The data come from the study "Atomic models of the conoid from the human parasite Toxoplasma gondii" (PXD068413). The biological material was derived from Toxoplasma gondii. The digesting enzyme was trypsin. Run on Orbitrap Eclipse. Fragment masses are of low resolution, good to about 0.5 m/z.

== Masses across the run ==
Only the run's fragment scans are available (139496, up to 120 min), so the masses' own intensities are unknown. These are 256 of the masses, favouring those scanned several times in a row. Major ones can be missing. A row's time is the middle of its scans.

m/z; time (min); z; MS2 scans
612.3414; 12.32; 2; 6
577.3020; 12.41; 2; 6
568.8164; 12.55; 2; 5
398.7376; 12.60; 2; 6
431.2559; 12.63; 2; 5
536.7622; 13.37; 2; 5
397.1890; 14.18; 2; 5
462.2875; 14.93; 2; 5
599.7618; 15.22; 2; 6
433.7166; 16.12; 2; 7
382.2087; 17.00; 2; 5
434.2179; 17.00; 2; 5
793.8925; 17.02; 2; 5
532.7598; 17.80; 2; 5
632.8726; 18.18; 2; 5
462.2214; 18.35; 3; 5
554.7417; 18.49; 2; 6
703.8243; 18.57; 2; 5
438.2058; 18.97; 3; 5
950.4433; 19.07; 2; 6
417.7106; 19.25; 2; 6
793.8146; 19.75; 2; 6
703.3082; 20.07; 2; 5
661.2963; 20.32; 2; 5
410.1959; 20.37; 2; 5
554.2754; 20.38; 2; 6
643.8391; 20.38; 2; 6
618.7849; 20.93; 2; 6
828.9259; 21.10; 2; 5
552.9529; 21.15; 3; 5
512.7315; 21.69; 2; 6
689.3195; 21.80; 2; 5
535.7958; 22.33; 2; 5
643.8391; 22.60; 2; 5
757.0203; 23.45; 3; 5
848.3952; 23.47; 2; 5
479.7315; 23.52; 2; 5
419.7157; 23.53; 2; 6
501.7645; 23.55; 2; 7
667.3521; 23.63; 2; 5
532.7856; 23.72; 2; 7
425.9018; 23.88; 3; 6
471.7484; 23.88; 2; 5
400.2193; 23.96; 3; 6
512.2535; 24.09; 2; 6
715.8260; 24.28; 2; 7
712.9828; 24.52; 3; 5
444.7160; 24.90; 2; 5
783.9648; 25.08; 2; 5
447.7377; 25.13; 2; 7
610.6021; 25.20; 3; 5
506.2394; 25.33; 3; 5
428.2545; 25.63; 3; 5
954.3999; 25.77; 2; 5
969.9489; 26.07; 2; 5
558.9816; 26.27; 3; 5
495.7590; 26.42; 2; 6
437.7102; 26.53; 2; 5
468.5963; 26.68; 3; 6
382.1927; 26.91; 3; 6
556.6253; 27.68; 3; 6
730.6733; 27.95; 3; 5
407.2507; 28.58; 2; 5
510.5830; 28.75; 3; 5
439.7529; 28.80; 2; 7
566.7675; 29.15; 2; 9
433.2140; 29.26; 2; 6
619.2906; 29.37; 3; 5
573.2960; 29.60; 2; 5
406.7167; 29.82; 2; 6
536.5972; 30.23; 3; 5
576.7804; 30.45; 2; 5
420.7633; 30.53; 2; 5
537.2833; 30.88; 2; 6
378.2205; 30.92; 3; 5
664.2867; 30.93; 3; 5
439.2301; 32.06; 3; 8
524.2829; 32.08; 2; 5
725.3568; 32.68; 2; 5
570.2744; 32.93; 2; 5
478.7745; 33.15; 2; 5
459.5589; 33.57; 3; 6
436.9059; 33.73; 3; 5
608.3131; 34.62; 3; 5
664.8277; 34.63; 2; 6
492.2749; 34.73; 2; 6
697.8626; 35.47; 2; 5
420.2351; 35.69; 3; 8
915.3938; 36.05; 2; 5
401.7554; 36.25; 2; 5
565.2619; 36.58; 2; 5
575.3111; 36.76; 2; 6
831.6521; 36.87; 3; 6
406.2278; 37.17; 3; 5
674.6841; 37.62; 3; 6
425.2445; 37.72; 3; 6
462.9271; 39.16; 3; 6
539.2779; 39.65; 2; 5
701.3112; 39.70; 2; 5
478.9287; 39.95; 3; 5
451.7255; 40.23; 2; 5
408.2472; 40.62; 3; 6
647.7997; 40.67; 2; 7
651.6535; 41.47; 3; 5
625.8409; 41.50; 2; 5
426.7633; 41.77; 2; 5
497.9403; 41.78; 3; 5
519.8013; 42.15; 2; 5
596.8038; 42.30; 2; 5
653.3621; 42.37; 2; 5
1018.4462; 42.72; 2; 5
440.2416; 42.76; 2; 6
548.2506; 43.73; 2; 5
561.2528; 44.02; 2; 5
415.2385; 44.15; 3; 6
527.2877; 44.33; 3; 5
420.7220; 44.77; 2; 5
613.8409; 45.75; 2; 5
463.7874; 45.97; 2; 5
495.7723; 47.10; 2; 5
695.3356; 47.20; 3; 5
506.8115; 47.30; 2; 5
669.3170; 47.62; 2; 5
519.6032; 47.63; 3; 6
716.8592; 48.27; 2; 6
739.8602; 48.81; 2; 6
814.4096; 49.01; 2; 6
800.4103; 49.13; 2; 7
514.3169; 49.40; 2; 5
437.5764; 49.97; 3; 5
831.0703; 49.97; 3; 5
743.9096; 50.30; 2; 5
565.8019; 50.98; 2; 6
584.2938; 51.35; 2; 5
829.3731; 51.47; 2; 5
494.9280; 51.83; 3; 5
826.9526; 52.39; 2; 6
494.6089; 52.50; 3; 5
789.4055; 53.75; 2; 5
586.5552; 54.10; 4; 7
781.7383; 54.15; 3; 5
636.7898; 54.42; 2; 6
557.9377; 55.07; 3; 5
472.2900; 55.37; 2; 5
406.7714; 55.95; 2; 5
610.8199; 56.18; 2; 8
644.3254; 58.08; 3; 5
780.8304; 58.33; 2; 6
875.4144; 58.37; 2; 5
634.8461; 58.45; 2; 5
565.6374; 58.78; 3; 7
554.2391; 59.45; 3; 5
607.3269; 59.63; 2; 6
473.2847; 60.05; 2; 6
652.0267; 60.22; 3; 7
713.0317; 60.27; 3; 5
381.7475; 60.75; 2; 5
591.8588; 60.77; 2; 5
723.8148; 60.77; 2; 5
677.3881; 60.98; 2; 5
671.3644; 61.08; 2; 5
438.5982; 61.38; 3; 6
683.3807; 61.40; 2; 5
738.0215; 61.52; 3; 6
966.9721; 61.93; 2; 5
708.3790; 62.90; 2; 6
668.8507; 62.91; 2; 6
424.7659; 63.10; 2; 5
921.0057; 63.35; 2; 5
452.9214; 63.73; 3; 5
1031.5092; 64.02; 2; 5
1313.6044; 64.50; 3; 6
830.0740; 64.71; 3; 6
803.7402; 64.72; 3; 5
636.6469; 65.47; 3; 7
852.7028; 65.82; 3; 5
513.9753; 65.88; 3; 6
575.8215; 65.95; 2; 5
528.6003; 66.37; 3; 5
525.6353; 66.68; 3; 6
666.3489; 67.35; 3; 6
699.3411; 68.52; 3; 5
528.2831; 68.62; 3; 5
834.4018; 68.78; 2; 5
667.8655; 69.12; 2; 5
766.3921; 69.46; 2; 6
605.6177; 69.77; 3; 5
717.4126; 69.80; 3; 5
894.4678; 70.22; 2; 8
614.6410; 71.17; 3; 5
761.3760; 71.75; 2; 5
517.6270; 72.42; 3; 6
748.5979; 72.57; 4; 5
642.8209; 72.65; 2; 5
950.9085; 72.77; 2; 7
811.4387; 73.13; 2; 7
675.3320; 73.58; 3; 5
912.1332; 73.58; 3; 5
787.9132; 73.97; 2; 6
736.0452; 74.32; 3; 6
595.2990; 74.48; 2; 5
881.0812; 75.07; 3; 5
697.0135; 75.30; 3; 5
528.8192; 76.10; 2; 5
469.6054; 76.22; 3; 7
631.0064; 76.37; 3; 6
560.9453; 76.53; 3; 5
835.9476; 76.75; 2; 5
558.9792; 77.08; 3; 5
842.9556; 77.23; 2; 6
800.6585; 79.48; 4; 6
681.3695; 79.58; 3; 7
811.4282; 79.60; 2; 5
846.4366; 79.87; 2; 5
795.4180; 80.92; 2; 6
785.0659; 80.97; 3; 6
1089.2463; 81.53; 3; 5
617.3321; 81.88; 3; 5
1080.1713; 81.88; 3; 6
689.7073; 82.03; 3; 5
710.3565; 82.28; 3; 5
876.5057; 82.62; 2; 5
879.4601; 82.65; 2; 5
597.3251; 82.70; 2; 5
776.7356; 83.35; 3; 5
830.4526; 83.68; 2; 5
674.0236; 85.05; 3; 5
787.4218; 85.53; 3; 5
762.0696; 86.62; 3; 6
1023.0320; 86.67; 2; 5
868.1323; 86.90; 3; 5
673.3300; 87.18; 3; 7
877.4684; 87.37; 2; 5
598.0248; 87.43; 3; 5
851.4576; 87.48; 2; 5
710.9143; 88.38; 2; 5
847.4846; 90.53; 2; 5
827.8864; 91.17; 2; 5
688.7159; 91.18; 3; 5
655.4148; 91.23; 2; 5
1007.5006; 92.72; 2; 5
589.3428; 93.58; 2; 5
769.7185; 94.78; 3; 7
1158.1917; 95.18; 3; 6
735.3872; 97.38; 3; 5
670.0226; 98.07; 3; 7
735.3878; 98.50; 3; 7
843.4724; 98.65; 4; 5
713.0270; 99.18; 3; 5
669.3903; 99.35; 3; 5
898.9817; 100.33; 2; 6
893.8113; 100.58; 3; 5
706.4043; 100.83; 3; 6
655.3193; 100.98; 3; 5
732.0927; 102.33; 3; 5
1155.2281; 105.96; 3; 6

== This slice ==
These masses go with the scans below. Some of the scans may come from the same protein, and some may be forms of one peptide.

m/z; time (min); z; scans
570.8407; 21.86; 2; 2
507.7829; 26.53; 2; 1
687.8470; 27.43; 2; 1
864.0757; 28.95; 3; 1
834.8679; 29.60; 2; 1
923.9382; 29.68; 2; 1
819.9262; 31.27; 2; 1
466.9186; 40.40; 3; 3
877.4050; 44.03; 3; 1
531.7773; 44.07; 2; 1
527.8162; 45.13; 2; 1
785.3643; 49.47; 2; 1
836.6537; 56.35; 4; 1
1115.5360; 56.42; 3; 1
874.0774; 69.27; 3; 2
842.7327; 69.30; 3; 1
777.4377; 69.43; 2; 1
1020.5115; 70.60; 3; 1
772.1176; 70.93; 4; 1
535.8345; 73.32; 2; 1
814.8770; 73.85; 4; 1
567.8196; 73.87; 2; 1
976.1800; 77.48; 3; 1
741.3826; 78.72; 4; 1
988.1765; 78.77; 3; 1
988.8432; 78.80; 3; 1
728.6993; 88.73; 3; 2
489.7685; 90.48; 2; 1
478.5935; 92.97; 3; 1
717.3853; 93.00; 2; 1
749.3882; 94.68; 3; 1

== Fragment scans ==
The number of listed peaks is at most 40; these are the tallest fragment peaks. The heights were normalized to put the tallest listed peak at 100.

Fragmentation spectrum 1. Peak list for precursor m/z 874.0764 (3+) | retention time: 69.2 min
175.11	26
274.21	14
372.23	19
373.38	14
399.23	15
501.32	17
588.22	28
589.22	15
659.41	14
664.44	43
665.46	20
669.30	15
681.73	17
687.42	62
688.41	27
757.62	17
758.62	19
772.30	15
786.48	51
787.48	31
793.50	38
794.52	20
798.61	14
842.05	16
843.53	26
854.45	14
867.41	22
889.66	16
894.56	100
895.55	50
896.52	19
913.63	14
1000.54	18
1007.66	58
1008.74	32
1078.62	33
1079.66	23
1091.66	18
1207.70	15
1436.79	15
Annotation: y1 (175.11); y2 (274.21); b3 (372.23); y3 (373.38); y4 (501.32); b5 (588.22); a6 (659.41); y5 (664.44); y5 isotope (665.46); b6-H2O (669.30); b6 (687.42); b6 isotope (688.41); b15^2 (772.30); b7 (786.48); b7 isotope (787.48); y6 (793.50); y6 isotope (794.52); b16-H2O^2 (798.61); b8 (843.53); y16^2 (889.66); y7 (894.56); y7 isotope (895.55); y8 (1007.66); y8 isotope (1008.74); y9 (1078.62); y9 isotope (1079.66); y10 (1207.70); y13 (1436.79)
Rank 1: SHFSEVVGPDEGGDEALTEYQVVR
Posterior probability: 99%
Protein: RNA pseudouridine synthase superfamily protein (TGME49_306660, S8EVM2)

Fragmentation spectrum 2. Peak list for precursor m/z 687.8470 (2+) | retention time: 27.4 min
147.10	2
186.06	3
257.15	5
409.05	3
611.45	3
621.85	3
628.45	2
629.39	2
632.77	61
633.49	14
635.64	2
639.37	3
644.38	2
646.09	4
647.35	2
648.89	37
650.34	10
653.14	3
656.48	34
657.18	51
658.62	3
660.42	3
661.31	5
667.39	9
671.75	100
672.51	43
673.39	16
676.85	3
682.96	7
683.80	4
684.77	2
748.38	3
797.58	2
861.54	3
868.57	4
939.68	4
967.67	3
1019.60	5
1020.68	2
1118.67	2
Annotation: y1 (147.10); b2 (186.06); b3 (257.15); b8-NH3 (667.39); y8 (748.38); y9 (861.54); y11 (1019.60); y11 isotope (1020.68); y12 (1118.67)
Rank 1: NAAVSAIGGDSGVEK
Posterior probability: 90%
Protein: RNA pseudouridine synthase superfamily protein (TGME49_306660, S8EVM2)

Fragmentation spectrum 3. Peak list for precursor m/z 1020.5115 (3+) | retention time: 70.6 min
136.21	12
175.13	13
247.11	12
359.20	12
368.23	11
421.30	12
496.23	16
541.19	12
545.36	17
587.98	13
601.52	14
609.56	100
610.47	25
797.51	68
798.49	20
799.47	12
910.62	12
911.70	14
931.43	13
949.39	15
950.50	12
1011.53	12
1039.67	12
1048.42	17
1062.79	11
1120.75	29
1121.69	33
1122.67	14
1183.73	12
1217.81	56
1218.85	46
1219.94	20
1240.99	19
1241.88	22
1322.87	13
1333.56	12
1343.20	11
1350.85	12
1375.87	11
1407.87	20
Annotation: y1 (175.13); y3 (359.20); b5-NH3 (496.23); y5 (601.52); y11^2 (609.56); y7 (797.51); y7 isotope (798.49); y8 (910.62); y25^3 (911.70); a10 (1011.53); b10 (1039.67); y10 (1120.75); y11 (1217.81); y11 isotope (1218.85); b25^2 (1350.85)
Rank 1: QTPADEKPATC(cam)PSSENQPPLLPVELPSR with an M+1 precursor
Posterior probability: 90%
Protein: RNA pseudouridine synthase superfamily protein (TGME49_306660, S8EVM2)

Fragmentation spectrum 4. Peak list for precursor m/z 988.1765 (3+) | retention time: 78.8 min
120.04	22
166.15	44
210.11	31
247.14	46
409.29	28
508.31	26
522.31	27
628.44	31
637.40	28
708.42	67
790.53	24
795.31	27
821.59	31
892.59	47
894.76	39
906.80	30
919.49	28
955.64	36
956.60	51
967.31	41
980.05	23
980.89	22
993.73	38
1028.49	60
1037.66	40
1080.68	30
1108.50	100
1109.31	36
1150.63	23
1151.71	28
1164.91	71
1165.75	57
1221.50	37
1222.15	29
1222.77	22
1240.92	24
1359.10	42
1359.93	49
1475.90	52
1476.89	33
Annotation: immonium F (120.04); b2 (247.14); b4 (522.31); y6 (628.44); y16^2 (795.31); b16^2 (906.80); y21^2 (1028.49); y11 (1037.66); y22^2 (1108.50); y12 (1150.63); y23^2 (1164.91); y24^2 (1221.50); y26^2 (1359.10)
Rank 1: VM(ox)FQLLC(cam)GGSQHPFGHLGPPASPLVTAK
Posterior probability: 90%
Protein: Rhoptry kinase family protein ROP26 (Incomplete catalytic triad) (ROP26, A0A125YSW0)

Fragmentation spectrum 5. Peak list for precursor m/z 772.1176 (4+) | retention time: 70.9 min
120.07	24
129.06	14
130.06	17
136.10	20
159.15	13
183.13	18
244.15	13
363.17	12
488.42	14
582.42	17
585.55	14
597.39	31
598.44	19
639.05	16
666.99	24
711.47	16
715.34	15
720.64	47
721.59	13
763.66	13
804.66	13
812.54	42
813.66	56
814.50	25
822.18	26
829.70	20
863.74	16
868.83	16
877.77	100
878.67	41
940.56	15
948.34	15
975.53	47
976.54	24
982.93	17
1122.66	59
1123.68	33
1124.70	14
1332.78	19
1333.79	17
Annotation: immonium F (120.07); immonium Y (136.10); immonium W (159.15); b2 or b4^2 (244.15); y3 (363.17); y8^2 (488.42); b11^2 (582.42); b15^3 (585.55); y5 (597.39); b12^2 (639.05); y11^2 (666.99); y6 (711.47); b7 (715.34); b13^2 (720.64); b14-H2O^2 (804.66); y7 (812.54); b14^2 (813.66); b15^2 (877.77); y24^3 (948.34); y8 (975.53); y8 isotope (976.54); b17^2 (982.93); y9 (1122.66); y9 isotope (1123.68); y11 (1332.78); y11 isotope (1333.79)
Rank 1: DKQDGGNVPDHIYWQPLFYTNPHSEK
Posterior probability: 99%
Protein: Rhoptry kinase family protein ROP26 (Incomplete catalytic triad) (ROP26, A0A125YSW0)

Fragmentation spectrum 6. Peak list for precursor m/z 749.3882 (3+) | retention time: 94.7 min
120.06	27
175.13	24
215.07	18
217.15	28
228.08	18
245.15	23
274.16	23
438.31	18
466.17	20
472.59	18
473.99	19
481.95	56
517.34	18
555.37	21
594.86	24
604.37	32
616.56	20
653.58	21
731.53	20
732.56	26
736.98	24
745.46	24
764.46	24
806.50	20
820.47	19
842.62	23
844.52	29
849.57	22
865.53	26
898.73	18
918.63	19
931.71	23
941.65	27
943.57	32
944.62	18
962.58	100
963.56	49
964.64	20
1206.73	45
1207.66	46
Annotation: immonium F (120.06); y1 (175.13); y2-NH3 (245.15); y5^2 (274.16); y9^2 (481.95); y10^2 or a6 (555.37); y11-H2O^2 (594.86); y6 (604.37); y12^2 (653.58); y14^2 (731.53); y7 (764.46); b9 (842.62); y8 (865.53); b10 (941.65); y9 (962.58); y9 isotope (963.56); y11 (1206.73)
Rank 1: ELLGLGDSGVVPFPTC(cam)GTLASR
Posterior probability: 99%
Protein: RNA pseudouridine synthase superfamily protein (TGME49_306660, S8EVM2)

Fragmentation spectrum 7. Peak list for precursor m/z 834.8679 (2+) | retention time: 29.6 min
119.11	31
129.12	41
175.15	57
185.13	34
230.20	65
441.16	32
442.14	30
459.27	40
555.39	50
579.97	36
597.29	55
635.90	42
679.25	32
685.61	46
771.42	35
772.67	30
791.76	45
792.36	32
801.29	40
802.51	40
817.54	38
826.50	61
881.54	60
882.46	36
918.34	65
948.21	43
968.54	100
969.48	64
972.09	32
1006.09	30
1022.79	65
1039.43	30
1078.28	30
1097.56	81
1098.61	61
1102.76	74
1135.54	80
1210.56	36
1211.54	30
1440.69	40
Annotation: y1 (175.15); b2 (230.20); b4-H2O or y7^2 (441.16); b4 (459.27); y4 (555.39); b7-NH3 (771.42); y7 (881.54); y7 isotope (882.46); y8 (968.54); y8 isotope (969.48); y9 (1097.56); y9 isotope (1098.61); y10 (1210.56); y10 isotope (1211.54)
Rank 1: TQNDLESPTQGYC(cam)R
Posterior probability: 99%
Protein: RNA pseudouridine synthase superfamily protein (TGME49_306660, S8EVM2)

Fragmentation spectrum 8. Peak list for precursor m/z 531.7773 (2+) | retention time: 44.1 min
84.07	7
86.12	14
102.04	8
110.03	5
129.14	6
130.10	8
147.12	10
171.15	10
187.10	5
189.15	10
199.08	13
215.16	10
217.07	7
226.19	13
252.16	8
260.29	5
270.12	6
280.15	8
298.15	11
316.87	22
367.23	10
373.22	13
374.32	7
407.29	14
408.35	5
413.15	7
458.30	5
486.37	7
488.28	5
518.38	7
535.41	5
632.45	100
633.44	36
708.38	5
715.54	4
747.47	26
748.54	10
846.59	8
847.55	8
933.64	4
Annotation: immonium L/I (86.12); a1 (102.04); y1-H2O (129.14); y1-NH3 (130.10); y1 (147.12); a2 (189.15); b2-H2O (199.08); b2 (217.07); y2 (260.29); b3-H2O (298.15); y5^2 (316.87); y3 (407.29); y3 isotope (408.35); b4-H2O (413.15); y8-H2O^2 (458.30); y4-NH3 (518.38); y4 (535.41); y5 (632.45); y5 isotope (633.44); y6 (747.47); y6 isotope (748.54); y7 (846.59); y8 (933.64)
Rank 1: ESVDPQFLK
Posterior probability: 99%
Protein: Rhoptry kinase family protein ROP26 (Incomplete catalytic triad) (ROP26, A0A125YSW0)

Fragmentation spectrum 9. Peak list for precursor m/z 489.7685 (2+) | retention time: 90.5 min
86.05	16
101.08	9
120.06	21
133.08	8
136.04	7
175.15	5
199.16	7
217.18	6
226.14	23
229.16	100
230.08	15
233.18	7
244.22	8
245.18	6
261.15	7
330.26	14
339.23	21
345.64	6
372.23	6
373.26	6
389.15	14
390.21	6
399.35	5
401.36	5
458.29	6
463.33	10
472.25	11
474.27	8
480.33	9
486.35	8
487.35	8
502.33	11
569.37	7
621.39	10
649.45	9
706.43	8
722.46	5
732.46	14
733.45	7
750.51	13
Annotation: immonium L/I (86.05); immonium F (120.06); y2 (229.16); a2 (233.18); b2 (261.15); y3 (330.26); b3-NH3 (372.23); b3 (389.15); a4 (474.27); b4 (502.33); a5 (621.39); b5 (649.45); a6 (722.46); b6-H2O (732.46); b6 (750.51)
Rank 1: YPQLFTPL
Posterior probability: 98%
Protein: Rhoptry kinase family protein ROP26 (Incomplete catalytic triad) (ROP26, A0A125YSW0)

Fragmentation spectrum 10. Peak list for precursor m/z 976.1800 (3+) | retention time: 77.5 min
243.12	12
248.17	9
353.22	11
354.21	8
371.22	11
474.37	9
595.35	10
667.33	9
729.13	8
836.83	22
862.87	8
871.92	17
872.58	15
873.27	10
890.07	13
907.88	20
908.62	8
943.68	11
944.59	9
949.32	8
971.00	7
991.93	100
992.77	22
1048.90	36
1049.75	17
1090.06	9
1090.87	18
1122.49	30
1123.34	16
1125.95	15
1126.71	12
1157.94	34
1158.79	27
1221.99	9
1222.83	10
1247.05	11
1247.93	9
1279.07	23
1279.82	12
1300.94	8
Annotation: b2 (243.12); y2 (248.17); b3-H2O (353.22); b3 (371.22); y4 (474.37); b5-H2O (595.35); b6-NH3 (667.33); y14^2 (729.13); y16^2 (836.83); y17^2 (871.92); y18^2 (907.88); y20^2 (991.93); y21^2 (1048.90); y22^2 (1122.49); y23^2 (1157.94); y24^2 (1221.99); y25^2 (1279.07); y13 (1300.94)
Rank 1: ELQNQAM(ox)NPAAASQRPNFAAGLGVILTK
Posterior probability: 99%
Protein: Rhoptry kinase family protein ROP26 (Incomplete catalytic triad) (ROP26, A0A125YSW0)

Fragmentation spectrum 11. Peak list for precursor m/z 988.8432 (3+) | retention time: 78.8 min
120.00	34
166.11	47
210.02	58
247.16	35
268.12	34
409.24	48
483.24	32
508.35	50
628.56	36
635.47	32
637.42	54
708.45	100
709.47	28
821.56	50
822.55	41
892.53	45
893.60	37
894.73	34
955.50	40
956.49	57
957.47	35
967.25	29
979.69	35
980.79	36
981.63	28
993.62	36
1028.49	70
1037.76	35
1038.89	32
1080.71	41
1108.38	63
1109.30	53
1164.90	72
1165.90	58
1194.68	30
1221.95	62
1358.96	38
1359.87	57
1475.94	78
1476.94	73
Annotation: immonium F (120.00); y4^2 (210.02); b2 (247.16); y6 (628.56); b5 (635.47); y27^3 (955.50); y10 (980.79); y10 isotope (981.63); y21^2 (1028.49); y11 (1037.76); y22^2 (1108.38); y23^2 (1164.90); y26^2 (1358.96)
Rank 1: VM(ox)FQLLC(cam)GGSQHPFGHLGPPASPLVTAK with an M+2 precursor
Posterior probability: 90%
Protein: Rhoptry kinase family protein ROP26 (Incomplete catalytic triad) (ROP26, A0A125YSW0)

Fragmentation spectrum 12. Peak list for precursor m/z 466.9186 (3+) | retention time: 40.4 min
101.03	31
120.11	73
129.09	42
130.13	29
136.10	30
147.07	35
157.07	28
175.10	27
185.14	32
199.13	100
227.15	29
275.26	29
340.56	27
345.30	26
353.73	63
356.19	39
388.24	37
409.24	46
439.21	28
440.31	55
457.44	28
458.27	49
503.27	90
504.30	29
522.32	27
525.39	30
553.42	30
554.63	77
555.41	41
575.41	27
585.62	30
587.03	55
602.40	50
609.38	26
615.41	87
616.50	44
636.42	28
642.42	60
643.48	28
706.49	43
Annotation: y1-H2O (157.07); y1 (175.10); a2 (199.13); b2 (227.15); y6^2 (353.73); y3 (409.24); b9^2 (439.21); y4 (522.32); y11^2 (587.03); y5 (609.38); y6 (706.49)
Rank 1: LIPPSGQPSLSM(ox)R
Posterior probability: 99%
Protein: Rhoptry kinase family protein ROP26 (Incomplete catalytic triad) (ROP26, A0A125YSW0)

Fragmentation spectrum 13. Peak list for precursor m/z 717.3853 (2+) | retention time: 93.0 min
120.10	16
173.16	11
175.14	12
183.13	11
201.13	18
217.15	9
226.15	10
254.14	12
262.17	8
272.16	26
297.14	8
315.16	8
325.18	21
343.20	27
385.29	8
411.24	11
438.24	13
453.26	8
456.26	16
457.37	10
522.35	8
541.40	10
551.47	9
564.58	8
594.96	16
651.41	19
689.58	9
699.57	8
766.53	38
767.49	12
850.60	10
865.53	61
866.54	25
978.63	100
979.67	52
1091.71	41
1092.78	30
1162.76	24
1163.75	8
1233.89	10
Annotation: immonium F (120.10); a2 (173.16); y1 (175.14); b2-H2O (183.13); b2 (201.13); b3-H2O (254.14); y2 (262.17); b3 (272.16); a4 (315.16); b4-H2O (325.18); b4 (343.20); b5-H2O (438.24); b5 (456.26); y4 (522.35); a6 (541.40); b6-H2O (551.47); y5 (651.41); y6 (766.53); y6 isotope (767.49); y7 (865.53); y7 isotope (866.54); y8 (978.63); y8 isotope (979.67); y9 (1091.71); y9 isotope (1092.78); y10 (1162.76); y10 isotope (1163.75); y11 (1233.89)
Rank 1: EAAAILVDEFLSR
Posterior probability: 99%
Protein: RNA pseudouridine synthase superfamily protein (TGME49_306660, S8EVM2)

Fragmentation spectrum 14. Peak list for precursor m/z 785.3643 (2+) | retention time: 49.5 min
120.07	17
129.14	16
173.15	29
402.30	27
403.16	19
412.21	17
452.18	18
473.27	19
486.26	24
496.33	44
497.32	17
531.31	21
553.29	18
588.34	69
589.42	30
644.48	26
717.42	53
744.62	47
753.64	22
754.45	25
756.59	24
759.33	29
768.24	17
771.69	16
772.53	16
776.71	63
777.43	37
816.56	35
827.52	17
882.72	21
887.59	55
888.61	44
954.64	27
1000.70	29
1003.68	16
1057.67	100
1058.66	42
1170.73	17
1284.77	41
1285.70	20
Annotation: immonium F (120.07); b4-H2O (402.30); y4 (486.26); y6 (644.48); y7 (759.33); precursor-H2O^2 (776.71); y9 (1003.68)
Rank 1: QSGFM(ox)DEDGTVLVR
Posterior probability: 90%
Protein: RNA pseudouridine synthase superfamily protein (TGME49_306660, S8EVM2)

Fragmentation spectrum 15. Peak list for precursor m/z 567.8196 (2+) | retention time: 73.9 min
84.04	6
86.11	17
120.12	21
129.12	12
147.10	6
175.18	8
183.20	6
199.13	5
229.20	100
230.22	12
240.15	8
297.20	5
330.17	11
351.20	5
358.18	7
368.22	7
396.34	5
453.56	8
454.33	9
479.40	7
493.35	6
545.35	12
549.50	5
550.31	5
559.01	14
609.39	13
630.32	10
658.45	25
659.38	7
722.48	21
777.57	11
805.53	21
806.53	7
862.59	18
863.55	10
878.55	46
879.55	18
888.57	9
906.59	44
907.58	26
Compared with scan 9, this peptide measures about 156.10 Da heavier. Shared peaks include that scan's y2 and y3. Shifted by that mass: that scan's b3 to 545.35 (b4 here), b4 to 658.45 (b5 here), b5 to 805.53 (b6 here), b6 to 906.59 (b7 here).
Annotation: immonium L/I (86.11); immonium F (120.12); a1 (129.12); y2 (229.20); y3 (330.17); b4 (545.35); precursor-H2O^2 (559.01); b5 (658.45); b5 isotope (659.38); b6 (805.53); b6 isotope (806.53); a7 (878.55); b7-H2O (888.57); b7 (906.59); b7 isotope (907.58)
Rank 1: RYPQLFTPL
Posterior probability: 95%
Protein: Rhoptry kinase family protein ROP26 (Incomplete catalytic triad) (ROP26, A0A125YSW0)

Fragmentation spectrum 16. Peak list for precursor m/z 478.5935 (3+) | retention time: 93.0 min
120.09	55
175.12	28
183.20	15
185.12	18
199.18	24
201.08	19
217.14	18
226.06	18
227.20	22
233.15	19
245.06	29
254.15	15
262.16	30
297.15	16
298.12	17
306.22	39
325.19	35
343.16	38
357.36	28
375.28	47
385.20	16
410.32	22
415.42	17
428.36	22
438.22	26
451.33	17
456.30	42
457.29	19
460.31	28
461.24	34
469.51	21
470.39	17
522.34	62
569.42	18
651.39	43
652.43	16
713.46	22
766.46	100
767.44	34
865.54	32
Same neutral mass as scan 13, in a different charge state and at about the same time. Recurring here: scan 13's b4, b5, y1, y2, y4, y5, y6 and y7.
Annotation: immonium F (120.09); y1 (175.12); b2-H2O (183.20); b2 (201.08); b3-H2O (254.15); y2 (262.16); b4-H2O (325.19); b4 (343.16); y3-H2O (357.36); y3 (375.28); b5-H2O (438.22); b5 (456.30); y4 (522.34); b6 (569.42); y5 (651.39); y5 isotope (652.43); y6 (766.46); y6 isotope (767.44); y7 (865.54)
Rank 1: EAAAILVDEFLSR
Posterior probability: 99%
Protein: RNA pseudouridine synthase superfamily protein (TGME49_306660, S8EVM2)

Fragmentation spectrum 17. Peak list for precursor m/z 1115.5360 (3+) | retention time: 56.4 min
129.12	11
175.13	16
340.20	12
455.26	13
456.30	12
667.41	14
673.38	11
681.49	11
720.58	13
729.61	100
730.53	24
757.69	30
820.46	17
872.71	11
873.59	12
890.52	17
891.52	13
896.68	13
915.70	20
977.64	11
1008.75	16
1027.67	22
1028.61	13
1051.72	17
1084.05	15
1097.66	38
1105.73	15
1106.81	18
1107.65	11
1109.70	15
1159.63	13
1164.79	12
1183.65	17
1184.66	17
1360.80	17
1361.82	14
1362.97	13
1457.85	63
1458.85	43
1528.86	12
Annotation: b6 (673.38); b7 (820.46); y9-NH3 (873.59); y9 (890.52); y10 (977.64); y12 (1105.73); b10 (1159.63); y15 (1360.80); y15 isotope (1361.82); y16 (1457.85); y16 isotope (1458.85); y17 (1528.86)
Rank 1: GQEKDDFPLEDTAVQAAAPPSAGASPSASSADKK with an M+1 precursor
Posterior probability: 90%
Protein: RNA pseudouridine synthase superfamily protein (TGME49_306660, S8EVM2)

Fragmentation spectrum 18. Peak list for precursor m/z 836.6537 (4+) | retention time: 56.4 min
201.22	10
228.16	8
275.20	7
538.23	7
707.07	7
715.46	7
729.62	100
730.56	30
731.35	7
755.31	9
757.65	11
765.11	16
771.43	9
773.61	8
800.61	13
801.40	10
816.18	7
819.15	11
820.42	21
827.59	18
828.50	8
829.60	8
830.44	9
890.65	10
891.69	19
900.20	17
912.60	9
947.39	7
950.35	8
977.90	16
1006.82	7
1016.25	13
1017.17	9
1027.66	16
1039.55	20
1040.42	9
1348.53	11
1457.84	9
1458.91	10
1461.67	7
Annotation: y2 (275.20); y17^2 (765.11); b14^2 (773.61); y18^2 (800.61); b7 (820.42); y9 (890.65); y10 (977.90); y16 (1457.84)
Rank 1: GQEKDDFPLEDTAVQAAAPPSAGASPSASSADKK
Posterior probability: 60%
Protein: RNA pseudouridine synthase superfamily protein (TGME49_306660, S8EVM2), if the peptide is right

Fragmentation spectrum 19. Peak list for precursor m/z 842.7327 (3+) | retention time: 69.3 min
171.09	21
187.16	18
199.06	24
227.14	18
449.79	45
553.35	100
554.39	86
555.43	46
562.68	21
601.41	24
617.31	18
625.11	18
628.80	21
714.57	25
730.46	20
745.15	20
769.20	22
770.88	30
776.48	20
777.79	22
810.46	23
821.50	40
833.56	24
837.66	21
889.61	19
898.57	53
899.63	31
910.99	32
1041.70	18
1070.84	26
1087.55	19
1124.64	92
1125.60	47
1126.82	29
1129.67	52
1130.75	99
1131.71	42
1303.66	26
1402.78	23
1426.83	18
Annotation: b2-H2O (199.06); y8^2 (449.79); y5 (601.41); y22^3 (770.88); y8 (898.57); y8 isotope (899.63); y10 (1124.64); y10 isotope (1125.60); b13 (1303.66); b14 (1402.78)
Rank 1: SEGDEKGEVAGEDVPEPEALAELR
Posterior probability: 60%
Protein: RNA pseudouridine synthase superfamily protein (TGME49_306660, S8EVM2), if the peptide is right

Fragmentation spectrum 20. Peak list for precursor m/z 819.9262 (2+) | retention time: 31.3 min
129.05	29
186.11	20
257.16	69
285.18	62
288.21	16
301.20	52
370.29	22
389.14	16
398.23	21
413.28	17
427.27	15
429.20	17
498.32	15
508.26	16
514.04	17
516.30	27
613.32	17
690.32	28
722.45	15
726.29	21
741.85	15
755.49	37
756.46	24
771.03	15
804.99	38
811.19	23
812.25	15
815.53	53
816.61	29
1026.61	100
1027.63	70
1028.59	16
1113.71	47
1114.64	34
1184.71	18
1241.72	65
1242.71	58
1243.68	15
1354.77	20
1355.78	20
Annotation: b2 (129.05); b3 (186.11); a4 (257.16); b4 (285.18); y3 (301.20); a5 (370.29); b5 (398.23); a6 (427.27); y5 (429.20); a7 or y6-H2O (498.32); b7-H2O (508.26); y12^2 (514.04); y6 (516.30); b8 (613.32); y9 (755.49); precursor-H2O^2 (811.19); y12 (1026.61); y12 isotope (1027.63); y13 (1113.71); y13 isotope (1114.64); y14 (1184.71); y15 (1241.72); y15 isotope (1242.71); y16 (1354.77); y16 isotope (1355.78)
Rank 1: GAGVIGASPSSPAASGAPGK
Posterior probability: 99%
Protein: RNA pseudouridine synthase superfamily protein (TGME49_306660, S8EVM2)

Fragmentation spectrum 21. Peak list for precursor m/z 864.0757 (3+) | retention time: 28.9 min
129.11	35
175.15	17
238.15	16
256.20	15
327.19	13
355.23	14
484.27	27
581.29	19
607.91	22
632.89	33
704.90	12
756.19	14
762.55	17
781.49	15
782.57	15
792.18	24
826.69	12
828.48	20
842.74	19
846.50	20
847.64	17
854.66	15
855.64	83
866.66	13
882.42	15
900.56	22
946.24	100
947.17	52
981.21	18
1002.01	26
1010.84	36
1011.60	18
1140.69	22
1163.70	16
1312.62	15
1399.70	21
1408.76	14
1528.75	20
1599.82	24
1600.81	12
Annotation: y1-H2O (129.11); y15^2 (704.90); y8 (762.55); y26^3 (792.18); y18^2 (826.69); y21^2 (946.24); y22^2 (1010.84); y12 (1163.70); y15 (1408.76)
Rank 1: SEPSAVEPAASGVSSASGEKGEATAGEK
Posterior probability: 90%
Protein: RNA pseudouridine synthase superfamily protein (TGME49_306660, S8EVM2)

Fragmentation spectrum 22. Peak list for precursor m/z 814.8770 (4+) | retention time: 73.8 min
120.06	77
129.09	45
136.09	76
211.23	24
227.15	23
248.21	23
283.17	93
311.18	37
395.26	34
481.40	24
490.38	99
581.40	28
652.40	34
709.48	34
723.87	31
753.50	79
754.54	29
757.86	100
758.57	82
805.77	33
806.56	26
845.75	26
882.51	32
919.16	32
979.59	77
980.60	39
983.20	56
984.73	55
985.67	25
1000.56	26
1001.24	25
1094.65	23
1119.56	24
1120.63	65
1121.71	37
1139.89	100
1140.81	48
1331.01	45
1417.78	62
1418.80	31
Annotation: immonium F (120.06); y1-H2O (129.09); immonium Y (136.09); y2 (248.21); a2 (283.17); b2 (311.18); y3 (395.26); y9-H2O^2 (481.40); y9^2 (490.38); y5 (581.40); y6 (652.40); y7 (753.50); y7 isotope (754.54); b15^2 (845.75); y8 (882.51); b16^2 (919.16); y9 (979.59); y9 isotope (980.60); y26^3 (983.20); b17^2 (1000.56); y10 (1094.65); b19^2 (1139.89); y23^2 (1331.01)
Rank 1: FYTGKPEPFEEAGHVM(ox)YYDPETASVFTK
Posterior probability: 90%
Protein: Rhoptry kinase family protein ROP26 (Incomplete catalytic triad) (ROP26, A0A125YSW0)

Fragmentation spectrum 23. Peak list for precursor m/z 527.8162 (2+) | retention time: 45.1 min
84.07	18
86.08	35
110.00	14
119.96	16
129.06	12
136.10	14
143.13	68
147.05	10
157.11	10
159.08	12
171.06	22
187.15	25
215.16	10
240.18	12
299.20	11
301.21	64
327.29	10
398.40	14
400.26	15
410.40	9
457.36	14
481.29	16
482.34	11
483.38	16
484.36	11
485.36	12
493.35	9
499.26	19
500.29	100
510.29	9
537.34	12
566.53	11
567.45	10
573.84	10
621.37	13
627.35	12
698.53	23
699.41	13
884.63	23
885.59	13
Annotation: immonium L/I (86.08); y1-H2O (129.06); a2 (143.13); y1 (147.05); b2 (171.06); y2-NH3 (187.15); b3-H2O (240.18); y3 (301.21); y4 (400.26); b5-H2O (410.40); y6 (627.35); y7 (698.53); y7 isotope (699.41); y9 (884.63); y9 isotope (885.59)
Rank 1: AVSVANIVPGK
Posterior probability: 99%
Protein: RNA pseudouridine synthase superfamily protein (TGME49_306660, S8EVM2)

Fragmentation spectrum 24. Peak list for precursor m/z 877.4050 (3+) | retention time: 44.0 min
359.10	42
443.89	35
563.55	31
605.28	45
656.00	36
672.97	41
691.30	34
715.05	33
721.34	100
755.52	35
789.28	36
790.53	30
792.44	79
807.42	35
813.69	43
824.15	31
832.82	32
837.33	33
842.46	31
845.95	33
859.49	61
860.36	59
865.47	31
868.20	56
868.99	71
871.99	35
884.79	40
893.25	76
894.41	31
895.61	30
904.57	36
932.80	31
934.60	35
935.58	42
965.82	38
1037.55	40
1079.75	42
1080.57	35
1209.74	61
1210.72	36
Annotation: b5 or y7 (563.55); y9 (721.34); y10 (792.44); y11 (893.25); y11 isotope (894.41); b8 (934.60); y13 (1079.75); y13 isotope (1080.57); b10 (1209.74); b10 isotope (1210.72)
Rank 1: LLHAQIEEC(cam)DVGADDATAGTSSGGAGK
Posterior probability: 90%
Protein: RNA pseudouridine synthase superfamily protein (TGME49_306660, S8EVM2)

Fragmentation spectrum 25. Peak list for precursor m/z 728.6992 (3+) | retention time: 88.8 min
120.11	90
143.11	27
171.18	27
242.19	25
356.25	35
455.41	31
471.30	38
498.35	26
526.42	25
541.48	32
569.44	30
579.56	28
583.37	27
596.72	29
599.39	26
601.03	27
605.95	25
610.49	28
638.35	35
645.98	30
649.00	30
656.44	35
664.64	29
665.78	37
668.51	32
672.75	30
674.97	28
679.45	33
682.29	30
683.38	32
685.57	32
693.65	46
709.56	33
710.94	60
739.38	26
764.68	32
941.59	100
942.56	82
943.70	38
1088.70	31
Annotation: immonium F (120.11); a2 (143.11); b2 (171.18); b3 (242.19); b6 (455.41); y9^2 (471.30); a7 (498.35); b7 (526.42); b8-H2O (579.56); y6 (610.49); b9 (668.51); b10 or y7-H2O (739.38); y9 (941.59); y10 (1088.70)
Rank 1: AVAAAAAAAAAAGSAFPSFSSFGGR
Posterior probability: 90%
Protein: RNA pseudouridine synthase superfamily protein (TGME49_306660, S8EVM2)

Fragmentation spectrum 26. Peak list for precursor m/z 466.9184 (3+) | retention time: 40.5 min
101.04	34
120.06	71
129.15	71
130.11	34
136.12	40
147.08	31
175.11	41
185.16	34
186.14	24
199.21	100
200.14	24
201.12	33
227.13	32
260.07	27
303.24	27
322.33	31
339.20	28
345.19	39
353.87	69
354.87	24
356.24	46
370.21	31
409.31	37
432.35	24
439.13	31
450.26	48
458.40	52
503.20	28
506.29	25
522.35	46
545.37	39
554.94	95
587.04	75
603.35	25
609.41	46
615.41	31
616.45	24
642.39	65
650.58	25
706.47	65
The same precursor as scan 12 and at about the same time. Shared peaks include that scan's y1, y3, y4, y5, y6, y6^2 and y11^2.
Annotation: y1 (175.11); a2 (199.21); y2 (322.33); y6^2 (353.87); y3 (409.31); y4 (522.35); y11^2 (587.04); y5 (609.41); y6 (706.47)
Rank 1: LIPPSGQPSLSM(ox)R
Posterior probability: 99%
Protein: Rhoptry kinase family protein ROP26 (Incomplete catalytic triad) (ROP26, A0A125YSW0)

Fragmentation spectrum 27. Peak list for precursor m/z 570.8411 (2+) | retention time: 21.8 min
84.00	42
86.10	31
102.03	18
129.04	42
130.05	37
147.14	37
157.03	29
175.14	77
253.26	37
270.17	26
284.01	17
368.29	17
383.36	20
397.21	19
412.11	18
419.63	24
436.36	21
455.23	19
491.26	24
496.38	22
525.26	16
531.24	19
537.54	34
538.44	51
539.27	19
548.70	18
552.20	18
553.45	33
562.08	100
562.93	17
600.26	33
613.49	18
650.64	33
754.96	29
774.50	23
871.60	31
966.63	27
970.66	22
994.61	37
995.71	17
Annotation: y1 (147.14); b2-NH3 (253.26); b2 (270.17); y9^2 (436.36); y5 (491.26); b5 (537.54); precursor-H2O^2 (562.08); y8 (774.50); y9 (871.60); a10 (966.63); b10 (994.61); b10 isotope (995.71)
Rank 1: LRPIGIGGTEK
Posterior probability: 99%
Protein: Rhoptry kinase family protein ROP26 (Incomplete catalytic triad) (ROP26, A0A125YSW0)

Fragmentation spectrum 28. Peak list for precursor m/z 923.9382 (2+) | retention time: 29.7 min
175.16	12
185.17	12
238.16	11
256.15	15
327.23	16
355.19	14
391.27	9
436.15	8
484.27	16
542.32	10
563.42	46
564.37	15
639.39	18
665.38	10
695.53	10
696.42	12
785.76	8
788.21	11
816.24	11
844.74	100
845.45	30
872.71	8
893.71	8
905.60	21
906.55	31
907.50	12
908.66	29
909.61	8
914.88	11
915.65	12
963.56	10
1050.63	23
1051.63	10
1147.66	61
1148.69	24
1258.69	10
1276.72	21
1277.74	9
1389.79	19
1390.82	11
Annotation: y7 (665.38); y18^2 (816.24); y10 (908.66); y10 isotope (909.61); precursor-H2O^2 (914.88); y12 (1050.63); y12 isotope (1051.63); y13 (1147.66); y13 isotope (1148.69); y14-H2O (1258.69); y14 (1276.72); y14 isotope (1277.74)
Rank 1: SEPSAVEPAASGVSSASGEK
Posterior probability: 90%
Protein: RNA pseudouridine synthase superfamily protein (TGME49_306660, S8EVM2)

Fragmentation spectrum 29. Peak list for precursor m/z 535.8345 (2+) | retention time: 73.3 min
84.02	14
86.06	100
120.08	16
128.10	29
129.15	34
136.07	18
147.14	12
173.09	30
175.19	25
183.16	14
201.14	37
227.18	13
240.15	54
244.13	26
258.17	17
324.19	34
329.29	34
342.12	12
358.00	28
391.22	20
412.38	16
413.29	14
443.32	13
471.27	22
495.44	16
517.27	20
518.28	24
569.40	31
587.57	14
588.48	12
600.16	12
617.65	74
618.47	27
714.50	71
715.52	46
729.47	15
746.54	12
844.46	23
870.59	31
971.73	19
Annotation: immonium L/I (86.06); immonium F (120.08); y1-H2O (129.15); y1 (147.14); a2 (173.09); b2-H2O (183.16); b2 (201.14); y2-NH3 (227.18); b3-H2O (240.15); y2 (244.13); b3 (258.17); a4 (329.29); y6^2 (358.00); y3 (391.22); y5 (617.65); y5 isotope (618.47); y6 (714.50); y8 (870.59); y9 (971.73)
Rank 1: VTGVPLLFPK
Posterior probability: 99%
Protein: RNA pseudouridine synthase superfamily protein (TGME49_306660, S8EVM2)

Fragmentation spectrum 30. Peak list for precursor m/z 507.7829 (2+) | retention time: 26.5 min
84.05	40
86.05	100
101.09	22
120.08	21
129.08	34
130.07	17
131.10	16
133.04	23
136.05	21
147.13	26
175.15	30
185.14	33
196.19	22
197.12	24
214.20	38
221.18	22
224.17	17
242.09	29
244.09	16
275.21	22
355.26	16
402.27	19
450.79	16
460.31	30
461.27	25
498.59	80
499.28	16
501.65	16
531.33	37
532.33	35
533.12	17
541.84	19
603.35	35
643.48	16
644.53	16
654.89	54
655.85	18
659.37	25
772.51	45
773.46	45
Annotation: immonium L/I (86.05); a1 (101.09); y1-H2O (129.08); y1 (147.13); a2 (214.20); b2-H2O (224.17); b2 (242.09); y3 (275.21); y5 (461.27); precursor-H2O^2 (498.59); y6 (532.33); y7 (603.35); y9 (773.46)
Rank 1: QLGLAAADAGK
Posterior probability: 99%
Protein: RNA pseudouridine synthase superfamily protein (TGME49_306660, S8EVM2)

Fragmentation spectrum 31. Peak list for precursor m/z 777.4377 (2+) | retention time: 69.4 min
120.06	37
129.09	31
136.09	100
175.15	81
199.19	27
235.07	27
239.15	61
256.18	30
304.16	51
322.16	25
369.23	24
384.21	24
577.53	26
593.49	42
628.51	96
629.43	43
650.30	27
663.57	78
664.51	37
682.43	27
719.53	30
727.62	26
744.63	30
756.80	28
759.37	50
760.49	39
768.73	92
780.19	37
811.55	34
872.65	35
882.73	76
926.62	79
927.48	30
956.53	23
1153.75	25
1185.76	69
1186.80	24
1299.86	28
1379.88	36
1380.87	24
Annotation: y1 (175.15); b2 (256.18); b3 (369.23); b10^2 (577.53); y10^2 (593.49); y5 (628.51); y5 isotope (629.43); y11^2 (650.30); b6 (682.43); precursor-H2O^2 (768.73); b7 (811.55); y7 (872.65); b8 (926.62); b8 isotope (927.48); b10 (1153.75); y10 (1185.76); y10 isotope (1186.80); b12 (1379.88); b12 isotope (1380.87)
Rank 1: VRLPSEEDLNLLR
Posterior probability: 99%
Protein: Rhoptry kinase family protein ROP26 (Incomplete catalytic triad) (ROP26, A0A125YSW0)

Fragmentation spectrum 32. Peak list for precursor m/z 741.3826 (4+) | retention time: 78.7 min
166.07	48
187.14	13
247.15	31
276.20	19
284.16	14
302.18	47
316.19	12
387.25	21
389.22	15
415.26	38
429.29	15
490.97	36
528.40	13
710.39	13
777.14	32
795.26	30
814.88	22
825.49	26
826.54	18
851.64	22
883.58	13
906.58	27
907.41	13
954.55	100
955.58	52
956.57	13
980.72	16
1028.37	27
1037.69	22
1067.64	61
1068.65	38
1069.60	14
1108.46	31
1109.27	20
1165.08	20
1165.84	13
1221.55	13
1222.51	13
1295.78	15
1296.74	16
Same neutral mass as scan 4, in a different charge state and at about the same time. Recurring here: scan 4's b2, y11, y16^2, y21^2, y22^2, y23^2 and y24^2.
Annotation: b2 (247.15); y3-NH3 (302.18); y10^2 (490.97); y23^3 (777.14); y16^2 (795.26); y24^3 (814.88); y9 (883.58); b17-H2O^2 (954.55); y10 (980.72); y21^2 (1028.37); y11 (1037.69); y22^2 (1108.46); y23^2 (1165.08); y24^2 (1221.55)
Rank 1: VM(ox)FQLLC(cam)GGSQHPFGHLGPPASPLVTAK
Posterior probability: 90%
Protein: Rhoptry kinase family protein ROP26 (Incomplete catalytic triad) (ROP26, A0A125YSW0)

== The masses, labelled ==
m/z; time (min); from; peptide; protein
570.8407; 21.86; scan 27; LRPIGIGGTEK; ROP26
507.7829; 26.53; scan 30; QLGLAAADAGK; RNA pseudouridine synthase superfamily protein (S8EVM2)
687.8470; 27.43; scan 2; NAAVSAIGGDSGVEK; RNA pseudouridine synthase superfamily protein (S8EVM2)
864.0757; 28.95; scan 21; SEPSAVEPAASGVSSASGEKGEATAGEK; RNA pseudouridine synthase superfamily protein (S8EVM2)
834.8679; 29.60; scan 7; TQNDLESPTQGYC(cam)R; RNA pseudouridine synthase superfamily protein (S8EVM2)
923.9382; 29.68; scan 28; SEPSAVEPAASGVSSASGEK; RNA pseudouridine synthase superfamily protein (S8EVM2)
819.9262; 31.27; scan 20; GAGVIGASPSSPAASGAPGK; RNA pseudouridine synthase superfamily protein (S8EVM2)
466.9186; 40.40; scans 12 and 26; LIPPSGQPSLSM(ox)R; ROP26
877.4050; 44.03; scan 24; LLHAQIEEC(cam)DVGADDATAGTSSGGAGK; RNA pseudouridine synthase superfamily protein (S8EVM2)
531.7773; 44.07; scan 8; ESVDPQFLK; ROP26
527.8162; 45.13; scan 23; AVSVANIVPGK; RNA pseudouridine synthase superfamily protein (S8EVM2)
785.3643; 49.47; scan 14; QSGFM(ox)DEDGTVLVR; RNA pseudouridine synthase superfamily protein (S8EVM2)
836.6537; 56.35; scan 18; GQEKDDFPLEDTAVQAAAPPSAGASPSASSADKK (uncertain); RNA pseudouridine synthase superfamily protein (S8EVM2), if the peptide is right
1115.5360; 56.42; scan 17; GQEKDDFPLEDTAVQAAAPPSAGASPSASSADKK with an M+1 precursor; RNA pseudouridine synthase superfamily protein (S8EVM2)
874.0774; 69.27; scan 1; SHFSEVVGPDEGGDEALTEYQVVR; RNA pseudouridine synthase superfamily protein (S8EVM2)
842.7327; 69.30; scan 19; SEGDEKGEVAGEDVPEPEALAELR (uncertain); RNA pseudouridine synthase superfamily protein (S8EVM2), if the peptide is right
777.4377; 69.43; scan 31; VRLPSEEDLNLLR; ROP26
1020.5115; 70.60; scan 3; QTPADEKPATC(cam)PSSENQPPLLPVELPSR with an M+1 precursor; RNA pseudouridine synthase superfamily protein (S8EVM2)
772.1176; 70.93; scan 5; DKQDGGNVPDHIYWQPLFYTNPHSEK; ROP26
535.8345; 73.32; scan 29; VTGVPLLFPK; RNA pseudouridine synthase superfamily protein (S8EVM2)
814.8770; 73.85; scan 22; FYTGKPEPFEEAGHVM(ox)YYDPETASVFTK; ROP26
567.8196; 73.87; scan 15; RYPQLFTPL; ROP26
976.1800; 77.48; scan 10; ELQNQAM(ox)NPAAASQRPNFAAGLGVILTK; ROP26
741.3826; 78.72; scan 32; VM(ox)FQLLC(cam)GGSQHPFGHLGPPASPLVTAK; ROP26
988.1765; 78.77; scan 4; VM(ox)FQLLC(cam)GGSQHPFGHLGPPASPLVTAK; ROP26
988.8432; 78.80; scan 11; VM(ox)FQLLC(cam)GGSQHPFGHLGPPASPLVTAK with an M+2 precursor; ROP26
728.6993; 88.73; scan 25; AVAAAAAAAAAAGSAFPSFSSFGGR; RNA pseudouridine synthase superfamily protein (S8EVM2)
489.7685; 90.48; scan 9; YPQLFTPL; ROP26
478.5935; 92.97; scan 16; EAAAILVDEFLSR; RNA pseudouridine synthase superfamily protein (S8EVM2)
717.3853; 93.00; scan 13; EAAAILVDEFLSR; RNA pseudouridine synthase superfamily protein (S8EVM2)
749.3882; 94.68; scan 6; ELLGLGDSGVVPFPTC(cam)GTLASR; RNA pseudouridine synthase superfamily protein (S8EVM2)

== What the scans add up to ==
- Scans 1, 2, 3, 6, 7, 13, 14, 16, 17, 20, 21, 23, 24, 25, 28, 29 and 30: 16 peptides of RNA pseudouridine synthase superfamily protein (TGME49_306660, S8EVM2). These scans cover residues 989-998, 1174-1187, 1276-1289, 1680-1704, 2143-2153, 2361-2388, 3183-3204, 3328-3354, 3745-3778, 3841-3851, 4039-4051, 4058-4072, 4594-4613, 4829-4852 and 5191-5218 of its 6535 residues. Scans 18 and 19 may belong here too.
- Scans 4, 5, 8, 9, 10, 11, 12, 15, 22, 26, 27, 31 and 32: 10 peptides of Rhoptry kinase family protein ROP26 (Incomplete catalytic triad) (ROP26, A0A125YSW0). These scans cover residues 22-49, 55-67, 76-99, 120-154, 298-325, 347-374 and 427-435 of its 435 residues.